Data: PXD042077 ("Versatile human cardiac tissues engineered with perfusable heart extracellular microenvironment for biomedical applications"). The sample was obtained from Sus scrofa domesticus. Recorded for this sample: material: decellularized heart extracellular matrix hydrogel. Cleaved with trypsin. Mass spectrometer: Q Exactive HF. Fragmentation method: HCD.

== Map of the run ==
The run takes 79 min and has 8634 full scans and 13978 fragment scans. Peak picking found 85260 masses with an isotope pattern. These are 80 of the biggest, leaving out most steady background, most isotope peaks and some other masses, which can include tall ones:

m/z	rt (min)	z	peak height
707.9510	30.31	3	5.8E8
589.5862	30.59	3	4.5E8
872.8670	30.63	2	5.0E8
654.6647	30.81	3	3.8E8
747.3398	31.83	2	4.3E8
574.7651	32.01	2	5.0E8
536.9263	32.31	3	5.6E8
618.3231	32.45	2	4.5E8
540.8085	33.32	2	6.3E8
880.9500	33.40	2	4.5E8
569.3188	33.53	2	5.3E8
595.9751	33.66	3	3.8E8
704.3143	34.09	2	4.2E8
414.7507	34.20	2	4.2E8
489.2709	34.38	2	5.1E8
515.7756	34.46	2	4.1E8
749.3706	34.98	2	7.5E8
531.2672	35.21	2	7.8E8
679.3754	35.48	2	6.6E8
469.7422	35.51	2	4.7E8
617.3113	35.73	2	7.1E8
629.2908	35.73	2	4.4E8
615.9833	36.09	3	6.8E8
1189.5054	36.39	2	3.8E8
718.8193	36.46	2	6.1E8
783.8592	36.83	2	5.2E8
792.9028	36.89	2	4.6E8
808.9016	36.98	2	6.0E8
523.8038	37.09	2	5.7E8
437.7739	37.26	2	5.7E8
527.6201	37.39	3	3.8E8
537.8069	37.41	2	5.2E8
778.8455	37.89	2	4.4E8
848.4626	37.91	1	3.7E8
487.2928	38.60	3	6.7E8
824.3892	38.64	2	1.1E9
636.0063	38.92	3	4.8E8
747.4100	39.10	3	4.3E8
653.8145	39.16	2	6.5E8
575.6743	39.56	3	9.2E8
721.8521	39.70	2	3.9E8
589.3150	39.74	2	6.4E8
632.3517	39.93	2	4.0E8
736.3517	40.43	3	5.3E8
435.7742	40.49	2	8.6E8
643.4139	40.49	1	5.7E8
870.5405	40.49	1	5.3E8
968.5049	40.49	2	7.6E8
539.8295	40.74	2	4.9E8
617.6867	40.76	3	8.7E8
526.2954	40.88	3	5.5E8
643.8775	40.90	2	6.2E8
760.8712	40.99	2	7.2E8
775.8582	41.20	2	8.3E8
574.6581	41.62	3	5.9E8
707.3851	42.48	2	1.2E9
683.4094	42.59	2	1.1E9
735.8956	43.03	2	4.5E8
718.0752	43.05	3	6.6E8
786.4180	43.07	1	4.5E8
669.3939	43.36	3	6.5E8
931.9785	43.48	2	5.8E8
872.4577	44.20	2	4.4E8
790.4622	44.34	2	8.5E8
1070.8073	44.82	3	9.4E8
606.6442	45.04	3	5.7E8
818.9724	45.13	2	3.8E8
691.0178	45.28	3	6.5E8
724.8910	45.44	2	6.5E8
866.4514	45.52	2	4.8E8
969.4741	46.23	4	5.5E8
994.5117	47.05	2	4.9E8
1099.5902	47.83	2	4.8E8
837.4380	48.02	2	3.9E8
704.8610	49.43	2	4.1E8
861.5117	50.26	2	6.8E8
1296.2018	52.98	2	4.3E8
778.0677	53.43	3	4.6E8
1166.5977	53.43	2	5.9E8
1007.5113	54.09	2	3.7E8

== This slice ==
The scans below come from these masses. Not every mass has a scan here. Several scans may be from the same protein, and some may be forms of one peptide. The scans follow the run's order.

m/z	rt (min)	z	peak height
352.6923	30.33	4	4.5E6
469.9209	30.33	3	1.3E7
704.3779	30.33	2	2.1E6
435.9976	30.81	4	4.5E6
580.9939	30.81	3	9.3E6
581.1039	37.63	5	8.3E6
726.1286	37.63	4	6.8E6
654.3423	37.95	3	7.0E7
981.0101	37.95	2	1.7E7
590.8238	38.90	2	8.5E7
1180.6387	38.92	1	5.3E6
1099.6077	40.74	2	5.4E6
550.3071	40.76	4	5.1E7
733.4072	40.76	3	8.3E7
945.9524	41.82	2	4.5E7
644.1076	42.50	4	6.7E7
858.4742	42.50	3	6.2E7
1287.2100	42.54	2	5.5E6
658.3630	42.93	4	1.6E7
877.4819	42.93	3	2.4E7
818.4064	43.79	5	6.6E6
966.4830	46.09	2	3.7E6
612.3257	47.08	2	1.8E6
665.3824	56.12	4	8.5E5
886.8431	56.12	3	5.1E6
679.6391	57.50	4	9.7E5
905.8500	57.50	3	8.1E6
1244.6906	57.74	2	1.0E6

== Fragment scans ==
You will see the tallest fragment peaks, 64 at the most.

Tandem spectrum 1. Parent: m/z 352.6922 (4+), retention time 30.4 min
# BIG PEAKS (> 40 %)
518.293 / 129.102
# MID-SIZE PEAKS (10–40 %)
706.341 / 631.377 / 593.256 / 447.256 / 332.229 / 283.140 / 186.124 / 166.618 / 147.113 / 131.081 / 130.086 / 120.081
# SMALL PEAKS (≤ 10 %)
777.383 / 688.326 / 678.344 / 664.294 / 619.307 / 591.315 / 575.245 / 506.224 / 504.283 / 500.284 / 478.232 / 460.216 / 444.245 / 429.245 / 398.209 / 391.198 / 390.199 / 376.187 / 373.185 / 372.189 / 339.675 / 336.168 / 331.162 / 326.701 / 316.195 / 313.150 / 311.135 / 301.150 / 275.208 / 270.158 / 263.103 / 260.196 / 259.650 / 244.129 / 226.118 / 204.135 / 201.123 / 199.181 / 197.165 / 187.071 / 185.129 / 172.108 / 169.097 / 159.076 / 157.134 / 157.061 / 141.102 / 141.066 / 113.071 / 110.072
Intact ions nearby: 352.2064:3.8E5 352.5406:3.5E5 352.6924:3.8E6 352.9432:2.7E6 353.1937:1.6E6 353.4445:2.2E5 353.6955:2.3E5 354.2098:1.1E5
Top hit: ASDKFDIIADGKK (confidence 0.99)
Protein: Titin (A0A8D0P1X1)
Assigned peaks:
- immonium F, 120.081
- y1-H2O, 129.102
- y1-NH3, 130.086
- a2, 131.081
- b2-H2O, 141.066
- y1, 147.113
- b2, 159.076
- y3++, 166.618
- y5++, 259.650
- y2, 275.208
- int DGK, 301.150
- int SDK-H2O, 313.150
- y6++, 316.195
- int SDK, 331.162
- y3, 332.229
- int ADGK, 372.189
- int FDI, 376.187
- int DKF, 391.198
- y4-H2O, 429.245
- y4, 447.256
- int SDKF, 478.232
- y5-H2O, 500.284
- int KFDI, 504.283
- int DKFD, 506.224
- y5, 518.293
- y6, 631.377
- b6, 664.294
- b7, 777.383

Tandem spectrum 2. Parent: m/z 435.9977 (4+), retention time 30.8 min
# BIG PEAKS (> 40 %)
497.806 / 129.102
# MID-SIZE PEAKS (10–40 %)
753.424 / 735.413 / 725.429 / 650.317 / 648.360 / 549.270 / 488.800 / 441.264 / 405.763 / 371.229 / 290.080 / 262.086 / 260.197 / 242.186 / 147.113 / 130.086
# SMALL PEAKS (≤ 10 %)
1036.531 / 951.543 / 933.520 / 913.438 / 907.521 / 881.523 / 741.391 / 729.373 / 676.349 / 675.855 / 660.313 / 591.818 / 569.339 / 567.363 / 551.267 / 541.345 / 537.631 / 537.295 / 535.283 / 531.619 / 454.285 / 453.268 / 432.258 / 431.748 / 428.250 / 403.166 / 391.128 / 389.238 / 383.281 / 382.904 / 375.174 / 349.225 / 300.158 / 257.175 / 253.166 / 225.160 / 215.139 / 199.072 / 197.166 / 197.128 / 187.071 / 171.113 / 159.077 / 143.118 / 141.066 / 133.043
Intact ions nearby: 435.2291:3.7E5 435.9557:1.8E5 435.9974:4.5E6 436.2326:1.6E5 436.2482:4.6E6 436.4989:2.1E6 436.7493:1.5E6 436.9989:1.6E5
Top hit: LKGELLRPSPTC(cam)EIK (confidence 0.99)
Protein: Titin (A0A8D0P1X1)
Assigned peaks:
- y1-H2O, 129.102
- y1-NH3, 130.086
- immonium C(cam), 133.043
- y1, 147.113
- int GE-CO, 159.077
- int GE, 187.071
- b2-NH3, 225.160
- b2, 242.186
- y2, 260.197
- int TC(cam), 262.086
- int C(cam)E, 290.080
- int GEL, 300.158
- y3-H2O, 371.229
- y3, 389.238
- int TC(cam)E, 391.128
- int C(cam)EI, 403.166
- b7++, 405.763
- b4, 428.250
- b8++, 454.285
- b9-H2O++, 488.800
- b9++, 497.806
- y4, 549.270
- y10-H2O++, 591.818
- y11-H2O++, 648.360
- y5, 650.317
- b13++, 741.391
- y8-H2O, 913.438

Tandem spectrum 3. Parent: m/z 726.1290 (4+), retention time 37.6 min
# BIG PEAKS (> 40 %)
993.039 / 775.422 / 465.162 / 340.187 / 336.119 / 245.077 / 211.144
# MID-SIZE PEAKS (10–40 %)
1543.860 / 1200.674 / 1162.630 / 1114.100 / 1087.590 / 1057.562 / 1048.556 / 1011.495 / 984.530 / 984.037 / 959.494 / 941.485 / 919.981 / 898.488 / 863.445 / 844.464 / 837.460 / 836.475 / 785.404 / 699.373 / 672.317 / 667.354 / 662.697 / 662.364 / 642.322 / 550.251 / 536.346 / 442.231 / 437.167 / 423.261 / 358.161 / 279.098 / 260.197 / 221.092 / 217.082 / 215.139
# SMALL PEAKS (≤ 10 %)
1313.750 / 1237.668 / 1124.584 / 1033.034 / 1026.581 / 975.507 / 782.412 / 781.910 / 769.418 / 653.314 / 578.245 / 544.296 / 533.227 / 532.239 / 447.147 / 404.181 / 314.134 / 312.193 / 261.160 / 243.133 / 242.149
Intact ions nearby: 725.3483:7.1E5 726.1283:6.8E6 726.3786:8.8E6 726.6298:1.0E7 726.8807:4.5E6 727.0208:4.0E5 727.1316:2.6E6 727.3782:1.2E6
Top hit: GYDEIPLEPTDKTEILKDGNHLYLK (confidence 0.99)
Protein: Titin (A0A8D0P1X1)
Assigned peaks:
- int IP, 211.144
- int EI-CO, 215.139
- int TD, 217.082
- b2, 221.092
- int EI, 243.133
- int DE, 245.077
- y2, 260.197
- int YD, 279.098
- int PTD, 314.134
- b3, 336.119
- int EIP, 340.187
- int DEI, 358.161
- y3, 423.261
- a4, 437.167
- int PTDK, 442.231
- b4-H2O, 447.147
- b4, 465.162
- y4, 536.346
- y9++, 544.296
- a5, 550.251
- b5, 578.245
- int PLEPTD, 653.314
- y17+++, 662.364
- y17+++ isotope, 662.697
- int PTDKTE, 672.317
- y20+++, 775.422
- y14++, 836.475
- y7, 844.464
- y8-H2O, 941.485
- y8, 959.494
- y17-H2O++, 984.037
- y17-NH3++, 984.530
- y17++, 993.039
- y18-H2O++, 1048.556
- y18++, 1057.562
- y9, 1087.590
- y19++, 1114.100
- y20++, 1162.630
- y10, 1200.674
- y11, 1313.750
- y13, 1543.860

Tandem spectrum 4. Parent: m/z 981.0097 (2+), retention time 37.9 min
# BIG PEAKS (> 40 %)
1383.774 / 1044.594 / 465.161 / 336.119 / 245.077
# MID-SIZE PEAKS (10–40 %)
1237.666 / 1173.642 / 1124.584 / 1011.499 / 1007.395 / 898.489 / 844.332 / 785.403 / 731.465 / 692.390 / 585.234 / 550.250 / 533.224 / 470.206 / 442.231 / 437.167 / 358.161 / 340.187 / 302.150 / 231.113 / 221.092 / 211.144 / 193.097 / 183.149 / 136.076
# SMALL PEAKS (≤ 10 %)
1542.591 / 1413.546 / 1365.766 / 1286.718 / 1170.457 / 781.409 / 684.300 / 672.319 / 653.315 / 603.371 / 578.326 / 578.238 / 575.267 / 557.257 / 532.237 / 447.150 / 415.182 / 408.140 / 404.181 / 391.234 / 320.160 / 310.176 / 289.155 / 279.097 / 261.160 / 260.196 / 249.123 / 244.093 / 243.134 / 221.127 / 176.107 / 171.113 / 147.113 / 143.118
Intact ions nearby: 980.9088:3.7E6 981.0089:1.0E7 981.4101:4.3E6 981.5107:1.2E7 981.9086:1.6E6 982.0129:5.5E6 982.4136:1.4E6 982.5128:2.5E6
Compared with scan 3, this peptide measures about 940.48 Da lighter. Recurring here: scan 3's b2, b3, b4 and y2. Moved by the same mass, divided by the ion's charge: scan 3's y9 to 147.113 (y1 here), y13 to 603.371 (y5 here), y20++ to 692.390 (y12++ here).
Top hit: GYDEIPLEPTDKTEILK (confidence 0.99)
Protein: Titin (A0A8D0P1X1)
Assigned peaks:
- immonium Y, 136.076
- y1, 147.113
- int IP-CO, 183.149
- a2, 193.097
- int IP, 211.144
- b2, 221.092
- int EI, 243.134
- int DE, 245.077
- y2, 260.196
- int YD, 279.097
- b3, 336.119
- int EIP, 340.187
- int DEI, 358.161
- int YDE, 408.140
- a4, 437.167
- int PTDK, 442.231
- b4-H2O, 447.150
- b4, 465.161
- y5, 603.371
- int PLEPTD, 653.315
- int PTDKTE, 672.319
- y12++, 692.390
- y6, 731.465
- y9, 1044.594
- y10, 1173.642
- y11, 1286.718
- y12-H2O, 1365.766
- y12, 1383.774
Further peaks fit a co-eluting peptide: FTAVEDQYYC(cam)VDC(cam)YK (2+, m/z 980.91): b2 249.123, y2 310.176, b3 320.160, y3 470.206, y4 585.234, y5 684.300, y6 844.332, y7 1007.395, y8 1170.457, y10 1413.546, y11 1542.591

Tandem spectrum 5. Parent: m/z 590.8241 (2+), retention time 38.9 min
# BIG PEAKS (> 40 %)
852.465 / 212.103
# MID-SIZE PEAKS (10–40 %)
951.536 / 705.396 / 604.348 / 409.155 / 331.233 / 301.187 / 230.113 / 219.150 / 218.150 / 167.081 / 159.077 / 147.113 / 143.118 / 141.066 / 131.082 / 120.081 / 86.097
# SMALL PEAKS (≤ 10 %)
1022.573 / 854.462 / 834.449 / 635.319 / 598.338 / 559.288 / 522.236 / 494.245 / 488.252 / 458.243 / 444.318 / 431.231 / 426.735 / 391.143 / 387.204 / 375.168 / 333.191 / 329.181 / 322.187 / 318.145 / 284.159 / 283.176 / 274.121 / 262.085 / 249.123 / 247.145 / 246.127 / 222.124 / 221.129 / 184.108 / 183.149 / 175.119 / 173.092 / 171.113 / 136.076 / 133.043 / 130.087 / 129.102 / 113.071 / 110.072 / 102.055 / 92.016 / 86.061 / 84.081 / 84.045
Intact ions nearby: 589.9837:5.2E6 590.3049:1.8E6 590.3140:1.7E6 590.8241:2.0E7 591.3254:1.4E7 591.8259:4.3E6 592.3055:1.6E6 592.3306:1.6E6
Top hit: GTAVFTC(cam)ILAK (confidence 0.99)
Protein: Titin (A0A8D0P1X1)
Assigned peaks:
- immonium K-NH3, 84.081
- immonium L/I, 86.097
- immonium F, 120.081
- y1-H2O, 129.102
- y1-NH3, 130.087
- a2, 131.082
- immonium C(cam), 133.043
- b2-H2O, 141.066
- int AV-CO, 143.118
- y1, 147.113
- b2, 159.077
- int AV, 171.113
- int TA, 173.092
- b3-H2O, 212.103
- y2, 218.150
- int VF-CO, 219.150
- int FT-CO, 221.129
- b3, 230.113
- int C(cam)I-CO, 246.127
- int VF, 247.145
- int FT, 249.123
- int TC(cam), 262.085
- int C(cam)I, 274.121
- a4, 301.187
- b4, 329.181
- y3, 331.233
- int TC(cam)I, 375.168
- int C(cam)IL, 387.204
- int FTC(cam)-H2O, 391.143
- int FTC(cam), 409.155
- y7++, 426.735
- y4, 444.318
- b5-H2O, 458.243
- int TC(cam)IL, 488.252
- int FTC(cam)I, 522.236
- b6-H2O, 559.288
- y5, 604.348
- y6, 705.396
- y7-H2O, 834.449
- y7, 852.465
- y8, 951.536
- y9, 1022.573

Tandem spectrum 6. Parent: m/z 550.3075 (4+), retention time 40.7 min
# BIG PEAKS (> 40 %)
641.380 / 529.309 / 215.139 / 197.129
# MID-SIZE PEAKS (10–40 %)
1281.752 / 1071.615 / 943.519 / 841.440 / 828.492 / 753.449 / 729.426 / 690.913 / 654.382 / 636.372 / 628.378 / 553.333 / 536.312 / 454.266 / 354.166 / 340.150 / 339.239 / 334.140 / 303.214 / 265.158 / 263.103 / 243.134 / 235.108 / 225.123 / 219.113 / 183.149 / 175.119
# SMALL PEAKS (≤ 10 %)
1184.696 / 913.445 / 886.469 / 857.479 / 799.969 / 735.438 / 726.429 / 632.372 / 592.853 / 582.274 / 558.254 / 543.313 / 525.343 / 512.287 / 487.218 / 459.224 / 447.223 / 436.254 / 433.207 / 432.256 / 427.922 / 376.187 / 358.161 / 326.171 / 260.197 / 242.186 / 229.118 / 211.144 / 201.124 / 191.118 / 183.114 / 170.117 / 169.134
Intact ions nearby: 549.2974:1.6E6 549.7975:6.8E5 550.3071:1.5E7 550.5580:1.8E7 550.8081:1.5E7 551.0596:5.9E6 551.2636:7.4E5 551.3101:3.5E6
Top hit: EIELDFAVPLKDVTVPEKR (confidence 0.99)
Protein: Titin (A0A8D0P1X1)
Assigned peaks:
- int VP-CO, 169.134
- y1, 175.119
- int VT-H2O, 183.114
- int PL-CO, 183.149
- int FA-CO, 191.118
- int VP, 197.129
- int VT, 201.124
- int PL, 211.144
- a2, 215.139
- int FA, 219.113
- b2-H2O, 225.123
- int LD, 229.118
- int DF-CO, 235.108
- int LK, 242.186
- b2, 243.134
- int DF, 263.103
- y4++, 265.158
- y2, 303.214
- int VPE, 326.171
- int DFA, 334.140
- int PLK, 339.239
- int ELD-H2O, 340.150
- b3-H2O, 354.166
- int ELD, 358.161
- int LDF, 376.187
- y11+++, 427.922
- y3, 432.256
- int DFAV, 433.207
- int LDFA, 447.223
- int PLKD, 454.266
- y4-NH3, 512.287
- y4, 529.309
- y9++, 536.312
- int PLKDV, 553.333
- b5-H2O, 582.274
- y10++, 592.853
- y5, 628.378
- y11-H2O++, 632.372
- y11++, 641.380
- int PLKDVT, 654.382
- y12++, 690.913
- y13++, 726.429
- y6, 729.426
- y14++, 799.969
- y7, 828.492
- y15++, 857.479
- y8, 943.519
- y9, 1071.615
- y10, 1184.696
- y11, 1281.752

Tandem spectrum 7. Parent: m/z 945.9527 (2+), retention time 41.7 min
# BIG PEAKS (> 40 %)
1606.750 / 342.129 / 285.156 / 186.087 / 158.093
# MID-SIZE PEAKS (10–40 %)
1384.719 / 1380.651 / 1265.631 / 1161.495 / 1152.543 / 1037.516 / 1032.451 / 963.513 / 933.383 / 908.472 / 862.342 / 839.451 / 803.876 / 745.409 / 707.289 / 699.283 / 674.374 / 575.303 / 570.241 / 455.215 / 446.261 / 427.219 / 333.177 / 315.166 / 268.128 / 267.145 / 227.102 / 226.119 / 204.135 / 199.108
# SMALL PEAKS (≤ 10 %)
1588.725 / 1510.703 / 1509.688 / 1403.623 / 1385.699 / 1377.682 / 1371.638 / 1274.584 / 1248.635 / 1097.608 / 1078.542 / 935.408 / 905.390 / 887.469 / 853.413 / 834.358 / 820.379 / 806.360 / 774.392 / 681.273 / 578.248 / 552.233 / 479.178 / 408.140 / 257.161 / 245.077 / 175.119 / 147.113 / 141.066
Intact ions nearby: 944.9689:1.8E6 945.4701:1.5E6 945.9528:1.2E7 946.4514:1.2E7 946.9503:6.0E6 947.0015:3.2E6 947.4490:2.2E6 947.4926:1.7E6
Top hit: NAVPEDIDEYAVEIEGK (confidence 0.99)
Protein: Titin (A0A8D0P1X1)
Assigned peaks:
- y1, 147.113
- a2, 158.093
- b2, 186.087
- int PE-CO, 199.108
- y2, 204.135
- int PE, 227.102
- int ED, 245.077
- a3, 257.161
- b3-H2O, 267.145
- b3-NH3, 268.128
- b3, 285.156
- y3-H2O, 315.166
- y3, 333.177
- int PED, 342.129
- int DEY, 408.140
- y4, 446.261
- int PEDI, 455.215
- int DEYA, 479.178
- int PEDID, 570.241
- y5, 575.303
- y6, 674.374
- int PEDIDE, 699.283
- y7, 745.409
- y14++, 803.876
- y15++, 853.413
- y8, 908.472
- y9, 1037.516
- y10, 1152.543
- y11, 1265.631
- y12, 1380.651
- y13, 1509.688
- y13 isotope, 1510.703
- y14-H2O, 1588.725
- y14, 1606.750

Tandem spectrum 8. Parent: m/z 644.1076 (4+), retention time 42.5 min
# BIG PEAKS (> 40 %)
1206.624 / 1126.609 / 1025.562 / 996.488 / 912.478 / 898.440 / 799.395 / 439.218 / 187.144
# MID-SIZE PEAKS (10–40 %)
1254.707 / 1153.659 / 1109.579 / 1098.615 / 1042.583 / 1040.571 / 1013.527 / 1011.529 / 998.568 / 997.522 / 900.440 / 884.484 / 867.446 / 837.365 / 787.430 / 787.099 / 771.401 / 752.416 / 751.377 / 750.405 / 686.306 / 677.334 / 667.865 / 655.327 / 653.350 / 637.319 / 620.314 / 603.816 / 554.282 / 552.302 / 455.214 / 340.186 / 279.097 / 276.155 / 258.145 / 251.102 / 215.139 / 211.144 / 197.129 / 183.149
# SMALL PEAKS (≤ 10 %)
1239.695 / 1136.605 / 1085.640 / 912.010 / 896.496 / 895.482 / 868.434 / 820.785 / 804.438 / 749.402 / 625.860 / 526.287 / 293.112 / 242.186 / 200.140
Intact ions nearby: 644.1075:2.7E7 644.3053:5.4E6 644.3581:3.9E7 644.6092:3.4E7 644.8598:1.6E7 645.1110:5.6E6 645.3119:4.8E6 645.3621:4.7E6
Top hit: LTLGDREVELLKPIEDVTIYEK (confidence 0.99)
Protein: Titin (A0A8D0P1X1)
Assigned peaks:
- int PI-CO, 183.149
- a2, 187.144
- b2-H2O, 197.129
- int PI, 211.144
- b2, 215.139
- int LK, 242.186
- y2-H2O, 258.145
- y2, 276.155
- int YE, 293.112
- int PIE, 340.186
- y3, 439.218
- int PIED, 455.214
- y4, 552.302
- int PIEDV, 554.282
- y10++, 603.816
- y5, 653.350
- int PIEDVT, 655.327
- y11++, 667.865
- y19+++, 749.402
- y6, 752.416
- y20+++, 787.099
- y20+++ isotope, 787.430
- y21+++, 820.785
- y7, 867.446
- b8, 884.484
- y8, 996.488
- b9, 1013.527
- a10, 1098.615
- y9, 1109.579
- b10, 1126.609
- y10, 1206.624
- b11, 1239.695

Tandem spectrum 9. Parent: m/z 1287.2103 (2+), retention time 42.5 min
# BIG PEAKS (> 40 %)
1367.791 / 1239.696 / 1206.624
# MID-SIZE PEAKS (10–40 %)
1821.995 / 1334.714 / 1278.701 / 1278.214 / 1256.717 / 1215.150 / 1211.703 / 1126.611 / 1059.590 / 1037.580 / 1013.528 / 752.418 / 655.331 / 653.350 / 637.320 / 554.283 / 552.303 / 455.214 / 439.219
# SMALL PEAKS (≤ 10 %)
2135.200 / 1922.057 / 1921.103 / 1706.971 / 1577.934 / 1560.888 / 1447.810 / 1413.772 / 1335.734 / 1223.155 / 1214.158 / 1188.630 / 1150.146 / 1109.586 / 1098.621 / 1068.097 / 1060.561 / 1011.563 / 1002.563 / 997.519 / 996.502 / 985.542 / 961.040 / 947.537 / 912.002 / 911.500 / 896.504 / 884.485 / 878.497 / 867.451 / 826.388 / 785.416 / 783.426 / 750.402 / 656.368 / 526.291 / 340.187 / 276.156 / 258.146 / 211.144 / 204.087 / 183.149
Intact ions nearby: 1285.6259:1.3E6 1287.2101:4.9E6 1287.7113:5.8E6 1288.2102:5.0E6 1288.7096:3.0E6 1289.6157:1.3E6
The same neutral mass as scan 8, at another charge and at about the same time. Recurring here: scan 8's y3, y4, y5, y6, y7, y8, y9 and y10.
Top hit: LTLGDREVELLKPIEDVTIYEK (confidence 0.99)
Protein: Titin (A0A8D0P1X1)
Assigned peaks:
- int PI-CO, 183.149
- int PI, 211.144
- y2-H2O, 258.146
- y2, 276.156
- int PIE, 340.187
- y3, 439.219
- int PIED, 455.214
- y4, 552.303
- int PIEDV, 554.283
- y5, 653.350
- int PIEDVT, 655.331
- b6, 656.368
- y6, 752.418
- b7, 785.416
- y7, 867.451
- b8, 884.485
- b16++, 911.500
- b16++ isotope, 912.002
- b17++, 961.040
- y8, 996.502
- b18-H2O++, 1002.563
- b18++, 1011.563
- b9, 1013.528
- y17++, 1037.580
- b19-NH3++, 1059.590
- b19++, 1068.097
- a10, 1098.621
- y9, 1109.586
- b10, 1126.611
- y10-H2O, 1188.630
- y10, 1206.624
- a11, 1211.703
- b21++, 1214.158
- b11, 1239.696
- prec-H2O++, 1278.214
- prec-NH3++, 1278.701
- y11, 1334.714
- b12, 1367.791
- y12, 1447.810
- y13, 1560.888
- b14, 1577.934
- b15, 1706.971
- b16, 1821.995
- b19, 2135.200

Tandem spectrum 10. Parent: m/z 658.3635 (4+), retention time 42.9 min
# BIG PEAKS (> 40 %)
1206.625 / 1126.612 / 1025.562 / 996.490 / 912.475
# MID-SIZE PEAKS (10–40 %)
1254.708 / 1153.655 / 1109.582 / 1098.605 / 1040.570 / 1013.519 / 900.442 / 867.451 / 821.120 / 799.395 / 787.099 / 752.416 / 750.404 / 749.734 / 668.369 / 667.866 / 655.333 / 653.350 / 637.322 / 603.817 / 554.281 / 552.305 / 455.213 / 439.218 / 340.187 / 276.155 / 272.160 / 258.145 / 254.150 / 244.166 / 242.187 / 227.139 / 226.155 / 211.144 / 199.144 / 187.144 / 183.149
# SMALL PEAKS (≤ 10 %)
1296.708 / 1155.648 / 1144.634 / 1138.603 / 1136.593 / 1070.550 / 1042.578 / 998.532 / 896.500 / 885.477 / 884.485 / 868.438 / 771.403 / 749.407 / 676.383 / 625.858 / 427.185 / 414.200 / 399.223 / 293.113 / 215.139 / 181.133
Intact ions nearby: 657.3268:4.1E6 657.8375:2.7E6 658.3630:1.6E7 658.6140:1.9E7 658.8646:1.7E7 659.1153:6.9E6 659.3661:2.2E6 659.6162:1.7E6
Top hit: (cam)-LTLGDREVELLKPIEDVTIYEK (confidence 0.35)
Protein: Titin (A0A8D0P1X1), if the peptide is right
Assigned peaks:
- a2, 244.166
- b2-H2O, 254.150
- y2-H2O, 258.145
- b2, 272.160
- y2, 276.155
- int PIE, 340.187
- y3, 439.218
- int PIED, 455.213
- y4, 552.305
- int PIEDV, 554.281
- y10++, 603.817
- y5, 653.350
- int PIEDVT, 655.333
- y11++, 667.866
- y11++ isotope, 668.369
- y19+++, 749.407
- y19+++ isotope, 749.734
- y6, 752.416
- y20+++, 787.099
- y7, 867.451
- y8, 996.490
- b9, 1070.550
- y9, 1109.582
- y10, 1206.625
- b11, 1296.708

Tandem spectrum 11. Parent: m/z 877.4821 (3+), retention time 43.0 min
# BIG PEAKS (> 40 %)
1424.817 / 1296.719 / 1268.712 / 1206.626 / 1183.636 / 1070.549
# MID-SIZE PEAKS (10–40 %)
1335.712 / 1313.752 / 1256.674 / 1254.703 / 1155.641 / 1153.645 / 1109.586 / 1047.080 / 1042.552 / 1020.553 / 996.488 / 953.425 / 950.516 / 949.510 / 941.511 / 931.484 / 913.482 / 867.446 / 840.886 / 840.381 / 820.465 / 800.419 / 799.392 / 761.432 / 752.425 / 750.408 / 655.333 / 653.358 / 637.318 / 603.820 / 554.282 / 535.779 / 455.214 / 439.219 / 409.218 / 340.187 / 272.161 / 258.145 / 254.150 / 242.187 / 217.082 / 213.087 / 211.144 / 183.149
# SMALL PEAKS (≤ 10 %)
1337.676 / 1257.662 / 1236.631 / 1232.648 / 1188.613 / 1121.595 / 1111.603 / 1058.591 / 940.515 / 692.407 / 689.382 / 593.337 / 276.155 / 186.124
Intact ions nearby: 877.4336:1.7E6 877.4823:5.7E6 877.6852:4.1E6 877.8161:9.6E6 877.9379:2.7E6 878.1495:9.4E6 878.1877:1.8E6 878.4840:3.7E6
Relative to scan 9, this peptide measures about 57.02 Da heavier. Recurring here: that scan's y2, y3, y5, y6, y7, y8, y9 and y10. Shifted by that mass: that scan's b8 to 941.511, b9 to 1070.549, b10 to 1183.636, b11 to 1296.719, b12 to 1424.817.
Top hit: (cam)-LTLGDREVELLKPIEDVTIYEK (confidence 0.70)
Protein: Titin (A0A8D0P1X1), if the peptide is right
Assigned peaks:
- int PI-CO, 183.149
- int PI, 211.144
- int LK, 242.187
- b2-H2O, 254.150
- y2-H2O, 258.145
- b2, 272.161
- y2, 276.155
- int PIE, 340.187
- y3, 439.219
- int PIED, 455.214
- b9++, 535.779
- int PIEDV, 554.282
- y10++, 603.820
- y5, 653.358
- int PIEDVT, 655.333
- y6, 752.425
- b13++, 761.432
- y7, 867.446
- b8, 941.511
- y16-H2O++, 950.516
- y8, 996.488
- a9, 1042.552
- b9, 1070.549
- y9, 1109.586
- a10, 1155.641
- b10, 1183.636
- y10-H2O, 1188.613
- y10, 1206.626
- b11, 1296.719
- b12, 1424.817

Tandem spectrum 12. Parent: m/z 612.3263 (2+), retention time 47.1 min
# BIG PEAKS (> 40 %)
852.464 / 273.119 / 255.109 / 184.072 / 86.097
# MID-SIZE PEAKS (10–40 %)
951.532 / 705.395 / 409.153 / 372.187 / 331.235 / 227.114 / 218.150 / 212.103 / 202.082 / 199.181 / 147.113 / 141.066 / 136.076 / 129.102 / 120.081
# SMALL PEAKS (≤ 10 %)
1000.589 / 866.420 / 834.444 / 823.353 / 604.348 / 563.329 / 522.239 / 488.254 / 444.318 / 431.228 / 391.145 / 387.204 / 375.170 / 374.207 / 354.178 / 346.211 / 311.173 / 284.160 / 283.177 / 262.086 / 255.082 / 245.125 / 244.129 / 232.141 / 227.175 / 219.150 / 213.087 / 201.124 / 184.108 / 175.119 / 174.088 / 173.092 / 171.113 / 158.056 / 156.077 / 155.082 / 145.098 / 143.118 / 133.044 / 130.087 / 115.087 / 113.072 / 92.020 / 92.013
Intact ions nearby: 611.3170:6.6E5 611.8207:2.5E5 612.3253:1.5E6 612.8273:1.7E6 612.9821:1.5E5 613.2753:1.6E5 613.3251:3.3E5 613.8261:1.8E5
Compared with scan 5, the neutral mass is about 43.00 Da heavier. Recurring here: that scan's y1, y2, y3, y4, y5, y6, y7 and y8. Moved by the same mass: that scan's b2 to 202.082, b3 to 273.119, b4 to 372.187.
Top hit: (carb)-GTAVFTC(cam)ILAK (confidence 0.85)
Protein: Titin (A0A8D0P1X1)
Assigned peaks:
- immonium L/I, 86.097
- immonium F, 120.081
- y1-H2O, 129.102
- y1-NH3, 130.087
- immonium C(cam), 133.044
- int AV-CO, 143.118
- int TA-CO, 145.098
- y1, 147.113
- int TA-H2O, 155.082
- int AV, 171.113
- int TA, 173.092
- a2, 174.088
- b2-H2O, 184.072
- int IL-CO, 199.181
- y2-NH3, 201.124
- b2, 202.082
- y2, 218.150
- int IL, 227.175
- a3, 245.125
- b3-H2O, 255.109
- int TC(cam), 262.086
- b3, 273.119
- y3, 331.235
- b4-H2O, 354.178
- b4, 372.187
- int TC(cam)I, 375.170
- int C(cam)IL, 387.204
- int FTC(cam)-H2O, 391.145
- int FTC(cam), 409.153
- y4, 444.318
- int TC(cam)IL, 488.254
- int FTC(cam)I, 522.239
- y5, 604.348
- y6, 705.395
- y7, 852.464
- y8, 951.532

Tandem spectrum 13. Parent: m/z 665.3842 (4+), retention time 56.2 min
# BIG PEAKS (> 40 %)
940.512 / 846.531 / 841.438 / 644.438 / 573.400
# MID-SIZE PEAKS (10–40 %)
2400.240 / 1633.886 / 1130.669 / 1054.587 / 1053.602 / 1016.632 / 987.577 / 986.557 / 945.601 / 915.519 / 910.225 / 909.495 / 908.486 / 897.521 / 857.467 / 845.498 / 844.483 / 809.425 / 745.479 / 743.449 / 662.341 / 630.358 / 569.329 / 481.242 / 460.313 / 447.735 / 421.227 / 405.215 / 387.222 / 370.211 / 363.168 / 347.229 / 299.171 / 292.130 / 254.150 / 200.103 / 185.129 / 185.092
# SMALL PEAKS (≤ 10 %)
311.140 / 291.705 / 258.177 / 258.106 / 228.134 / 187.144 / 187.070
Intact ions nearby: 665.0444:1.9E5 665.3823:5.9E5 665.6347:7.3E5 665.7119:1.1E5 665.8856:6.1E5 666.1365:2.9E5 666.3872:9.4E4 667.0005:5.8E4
Top hit: VKLDQAGEVLYQALNAVTTAILTVK (confidence 0.99)
Protein: Titin (A0A8D0P1X1)
Assigned peaks:
- int AL, 185.129
- int GE, 187.070
- int QA, 200.103
- int LN, 228.134
- int YQ, 292.130
- int ALN, 299.171
- y3, 347.229
- int YQA, 363.168
- int ALNA, 370.211
- int TTAI, 387.222
- int LYQ, 405.215
- b8++, 421.227
- y4, 460.313
- y5, 573.400
- y6, 644.438
- y7, 745.479
- b8, 841.438
- y8, 846.531
- b16++, 857.467
- b9, 940.512
- y9, 945.601
- y10, 1016.632
- b10, 1053.602
- y11, 1130.669

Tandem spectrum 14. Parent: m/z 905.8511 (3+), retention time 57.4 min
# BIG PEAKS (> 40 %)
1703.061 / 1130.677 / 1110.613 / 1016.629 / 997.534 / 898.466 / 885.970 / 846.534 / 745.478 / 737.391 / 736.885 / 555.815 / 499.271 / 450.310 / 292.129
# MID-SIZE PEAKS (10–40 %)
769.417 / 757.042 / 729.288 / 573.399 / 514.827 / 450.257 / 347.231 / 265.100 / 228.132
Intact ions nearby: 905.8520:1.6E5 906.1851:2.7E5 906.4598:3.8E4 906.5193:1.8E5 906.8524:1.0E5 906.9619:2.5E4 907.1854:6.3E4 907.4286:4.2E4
Top hit: (cam)-VKLDQAGEVLYQALNAVTTAILTVK (confidence 0.40); alternatively VK(cam)LDQAGEVLYQALNAVTTAILTVK (confidence 0.10)
Same sequence; the site is what is uncertain.
Protein: Titin (A0A8D0P1X1), if the peptide is right
Assigned peaks for the leading candidate:
- int YQ, 292.129
- y3, 347.231
- b9++, 499.271
- b10++, 555.815
- y5, 573.399
- b13++, 736.885
- b13++ isotope, 737.391
- y7, 745.478
- b7, 769.417
- y8, 846.534
- b16++, 885.970
- b8, 898.466
- b9, 997.534
- y10, 1016.629
- b10, 1110.613
- y11, 1130.677

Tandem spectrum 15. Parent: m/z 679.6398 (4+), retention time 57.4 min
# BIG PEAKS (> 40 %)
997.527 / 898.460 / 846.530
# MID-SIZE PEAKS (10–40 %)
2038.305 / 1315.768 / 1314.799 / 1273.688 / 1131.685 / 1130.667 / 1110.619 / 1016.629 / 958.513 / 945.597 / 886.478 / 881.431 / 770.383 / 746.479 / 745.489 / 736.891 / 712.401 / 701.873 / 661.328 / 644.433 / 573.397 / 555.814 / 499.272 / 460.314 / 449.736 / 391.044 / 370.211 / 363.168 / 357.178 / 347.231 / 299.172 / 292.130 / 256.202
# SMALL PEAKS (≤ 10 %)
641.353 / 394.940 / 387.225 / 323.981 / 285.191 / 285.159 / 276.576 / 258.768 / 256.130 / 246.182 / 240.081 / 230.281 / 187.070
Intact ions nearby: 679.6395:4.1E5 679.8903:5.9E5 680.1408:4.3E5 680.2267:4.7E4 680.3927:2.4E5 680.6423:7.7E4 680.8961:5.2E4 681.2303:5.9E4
Compared with scan 13, the neutral mass is about 57.02 Da heavier. The peaks in common include scan 13's y4, y5, y6, y7, y8, y9, y10 and y11. Shifted by that mass, divided by the ion's charge: scan 13's b8 to 898.460, b8++ to 449.736, b9 to 997.527, b10 to 1110.619.
Top hit: (cam)-VKLDQAGEVLYQALNAVTTAILTVK (confidence 0.55); alternatively VK(cam)LDQAGEVLYQALNAVTTAILTVK (confidence 0.10)
Same sequence; the site is what is uncertain.
Protein: Titin (A0A8D0P1X1), if the peptide is right
Assigned peaks for the leading candidate:
- int GE, 187.070
- y2, 246.182
- b2, 285.191
- int YQ, 292.130
- int ALN, 299.172
- y3, 347.231
- int LDQ, 357.178
- int YQA, 363.168
- int ALNA, 370.211
- int TTAI, 387.225
- b8++, 449.736
- y4, 460.314
- b9++, 499.272
- b10++, 555.814
- y5, 573.397
- b5, 641.353
- y6, 644.433
- b6, 712.401
- b13++, 736.891
- y7, 745.489
- y8, 846.530
- b8-NH3, 881.431
- b8, 898.460
- y9, 945.597
- b9, 997.527
- y10, 1016.629
- b10, 1110.619
- y11, 1130.667
- b11, 1273.688
- y13, 1314.799

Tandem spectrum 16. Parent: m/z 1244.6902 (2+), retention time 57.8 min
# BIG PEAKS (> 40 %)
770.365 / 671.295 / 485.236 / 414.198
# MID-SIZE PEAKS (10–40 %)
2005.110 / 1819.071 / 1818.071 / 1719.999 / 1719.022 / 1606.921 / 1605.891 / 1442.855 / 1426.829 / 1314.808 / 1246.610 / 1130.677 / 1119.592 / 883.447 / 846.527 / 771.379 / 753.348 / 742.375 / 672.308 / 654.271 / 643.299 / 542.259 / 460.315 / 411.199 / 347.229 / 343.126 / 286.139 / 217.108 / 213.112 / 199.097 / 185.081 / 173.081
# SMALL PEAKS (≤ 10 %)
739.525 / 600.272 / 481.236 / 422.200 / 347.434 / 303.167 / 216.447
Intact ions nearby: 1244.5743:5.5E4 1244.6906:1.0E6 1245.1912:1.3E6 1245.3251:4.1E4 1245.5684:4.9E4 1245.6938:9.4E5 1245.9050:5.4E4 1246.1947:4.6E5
Compared with scan 13, the neutral mass is about 170.14 Da lighter. Shared peaks include scan 13's y3, y4, y8 and y11. Shifted by that mass: scan 13's b8 to 671.295 (b6 here), b9 to 770.365 (b7 here), b10 to 883.447 (b8 here).
Top hit: (cam)-LDQAGEVLYQALNAVTTAILTVK (confidence 0.75)
Protein: Titin (A0A8D0P1X1), if the peptide is right
Assigned peaks:
- b2, 286.139
- y3, 347.229
- b3, 414.198
- y4, 460.315
- b4, 485.236
- b5, 542.259
- a6, 643.299
- b6-NH3, 654.271
- b6, 671.295
- a7, 742.375
- b7-NH3, 753.348
- b7, 770.365
- y8, 846.527
- b8, 883.447
- y11, 1130.677
- y13, 1314.808
- y14, 1442.855
- y15, 1605.891
- y16, 1719.022
- y17, 1818.071
- y17 isotope, 1819.071

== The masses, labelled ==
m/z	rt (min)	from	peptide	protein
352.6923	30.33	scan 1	ASDKFDIIADGKK	Titin (A0A8D0P1X1)
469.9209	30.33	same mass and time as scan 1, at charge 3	ASDKFDIIADGKK	Titin (A0A8D0P1X1)
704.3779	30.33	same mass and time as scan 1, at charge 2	ASDKFDIIADGKK	Titin (A0A8D0P1X1)
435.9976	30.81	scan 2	LKGELLRPSPTC(cam)EIK	Titin (A0A8D0P1X1)
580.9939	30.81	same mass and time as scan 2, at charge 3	LKGELLRPSPTC(cam)EIK	Titin (A0A8D0P1X1)
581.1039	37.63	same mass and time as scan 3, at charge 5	GYDEIPLEPTDKTEILKDGNHLYLK	Titin (A0A8D0P1X1)
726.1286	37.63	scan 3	GYDEIPLEPTDKTEILKDGNHLYLK	Titin (A0A8D0P1X1)
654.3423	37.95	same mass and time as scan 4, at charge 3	GYDEIPLEPTDKTEILK	Titin (A0A8D0P1X1)
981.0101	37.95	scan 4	GYDEIPLEPTDKTEILK	Titin (A0A8D0P1X1)
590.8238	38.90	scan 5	GTAVFTC(cam)ILAK	Titin (A0A8D0P1X1)
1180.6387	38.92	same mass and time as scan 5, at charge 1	GTAVFTC(cam)ILAK	Titin (A0A8D0P1X1)
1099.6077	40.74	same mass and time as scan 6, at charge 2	EIELDFAVPLKDVTVPEKR	Titin (A0A8D0P1X1)
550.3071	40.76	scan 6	EIELDFAVPLKDVTVPEKR	Titin (A0A8D0P1X1)
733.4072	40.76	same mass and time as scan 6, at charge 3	EIELDFAVPLKDVTVPEKR	Titin (A0A8D0P1X1)
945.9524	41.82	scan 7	NAVPEDIDEYAVEIEGK	Titin (A0A8D0P1X1)
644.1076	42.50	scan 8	LTLGDREVELLKPIEDVTIYEK	Titin (A0A8D0P1X1)
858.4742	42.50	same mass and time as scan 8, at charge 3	LTLGDREVELLKPIEDVTIYEK	Titin (A0A8D0P1X1)
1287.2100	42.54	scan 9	LTLGDREVELLKPIEDVTIYEK	Titin (A0A8D0P1X1)
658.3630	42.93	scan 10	(cam)-LTLGDREVELLKPIEDVTIYEK (only a guess)	Titin (A0A8D0P1X1), if the peptide is right
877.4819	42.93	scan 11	(cam)-LTLGDREVELLKPIEDVTIYEK (uncertain)	Titin (A0A8D0P1X1), if the peptide is right
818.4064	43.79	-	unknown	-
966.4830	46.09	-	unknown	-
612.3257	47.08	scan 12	(carb)-GTAVFTC(cam)ILAK	Titin (A0A8D0P1X1)
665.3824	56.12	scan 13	VKLDQAGEVLYQALNAVTTAILTVK	Titin (A0A8D0P1X1)
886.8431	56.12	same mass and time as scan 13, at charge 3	VKLDQAGEVLYQALNAVTTAILTVK	Titin (A0A8D0P1X1)
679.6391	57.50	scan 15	(cam)-VKLDQAGEVLYQALNAVTTAILTVK (uncertain)	Titin (A0A8D0P1X1), if the peptide is right
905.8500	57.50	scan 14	(cam)-VKLDQAGEVLYQALNAVTTAILTVK (only a guess)	Titin (A0A8D0P1X1), if the peptide is right
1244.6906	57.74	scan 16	(cam)-LDQAGEVLYQALNAVTTAILTVK (uncertain)	Titin (A0A8D0P1X1), if the peptide is right

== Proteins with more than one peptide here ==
- Scans 1, 2, 3, 4, 5, 6, 7, 8, 9, 12 and 13: 9 peptides of Titin (A0A8D0P1X1). These scans cover residues 4929-4939, 4949-4973, 4976-4992, 4998-5019, 5039-5053, 5066-5109 and 5134-5146 of its 27034 residues. Scans 10, 11, 14, 15 and 16 may belong here too.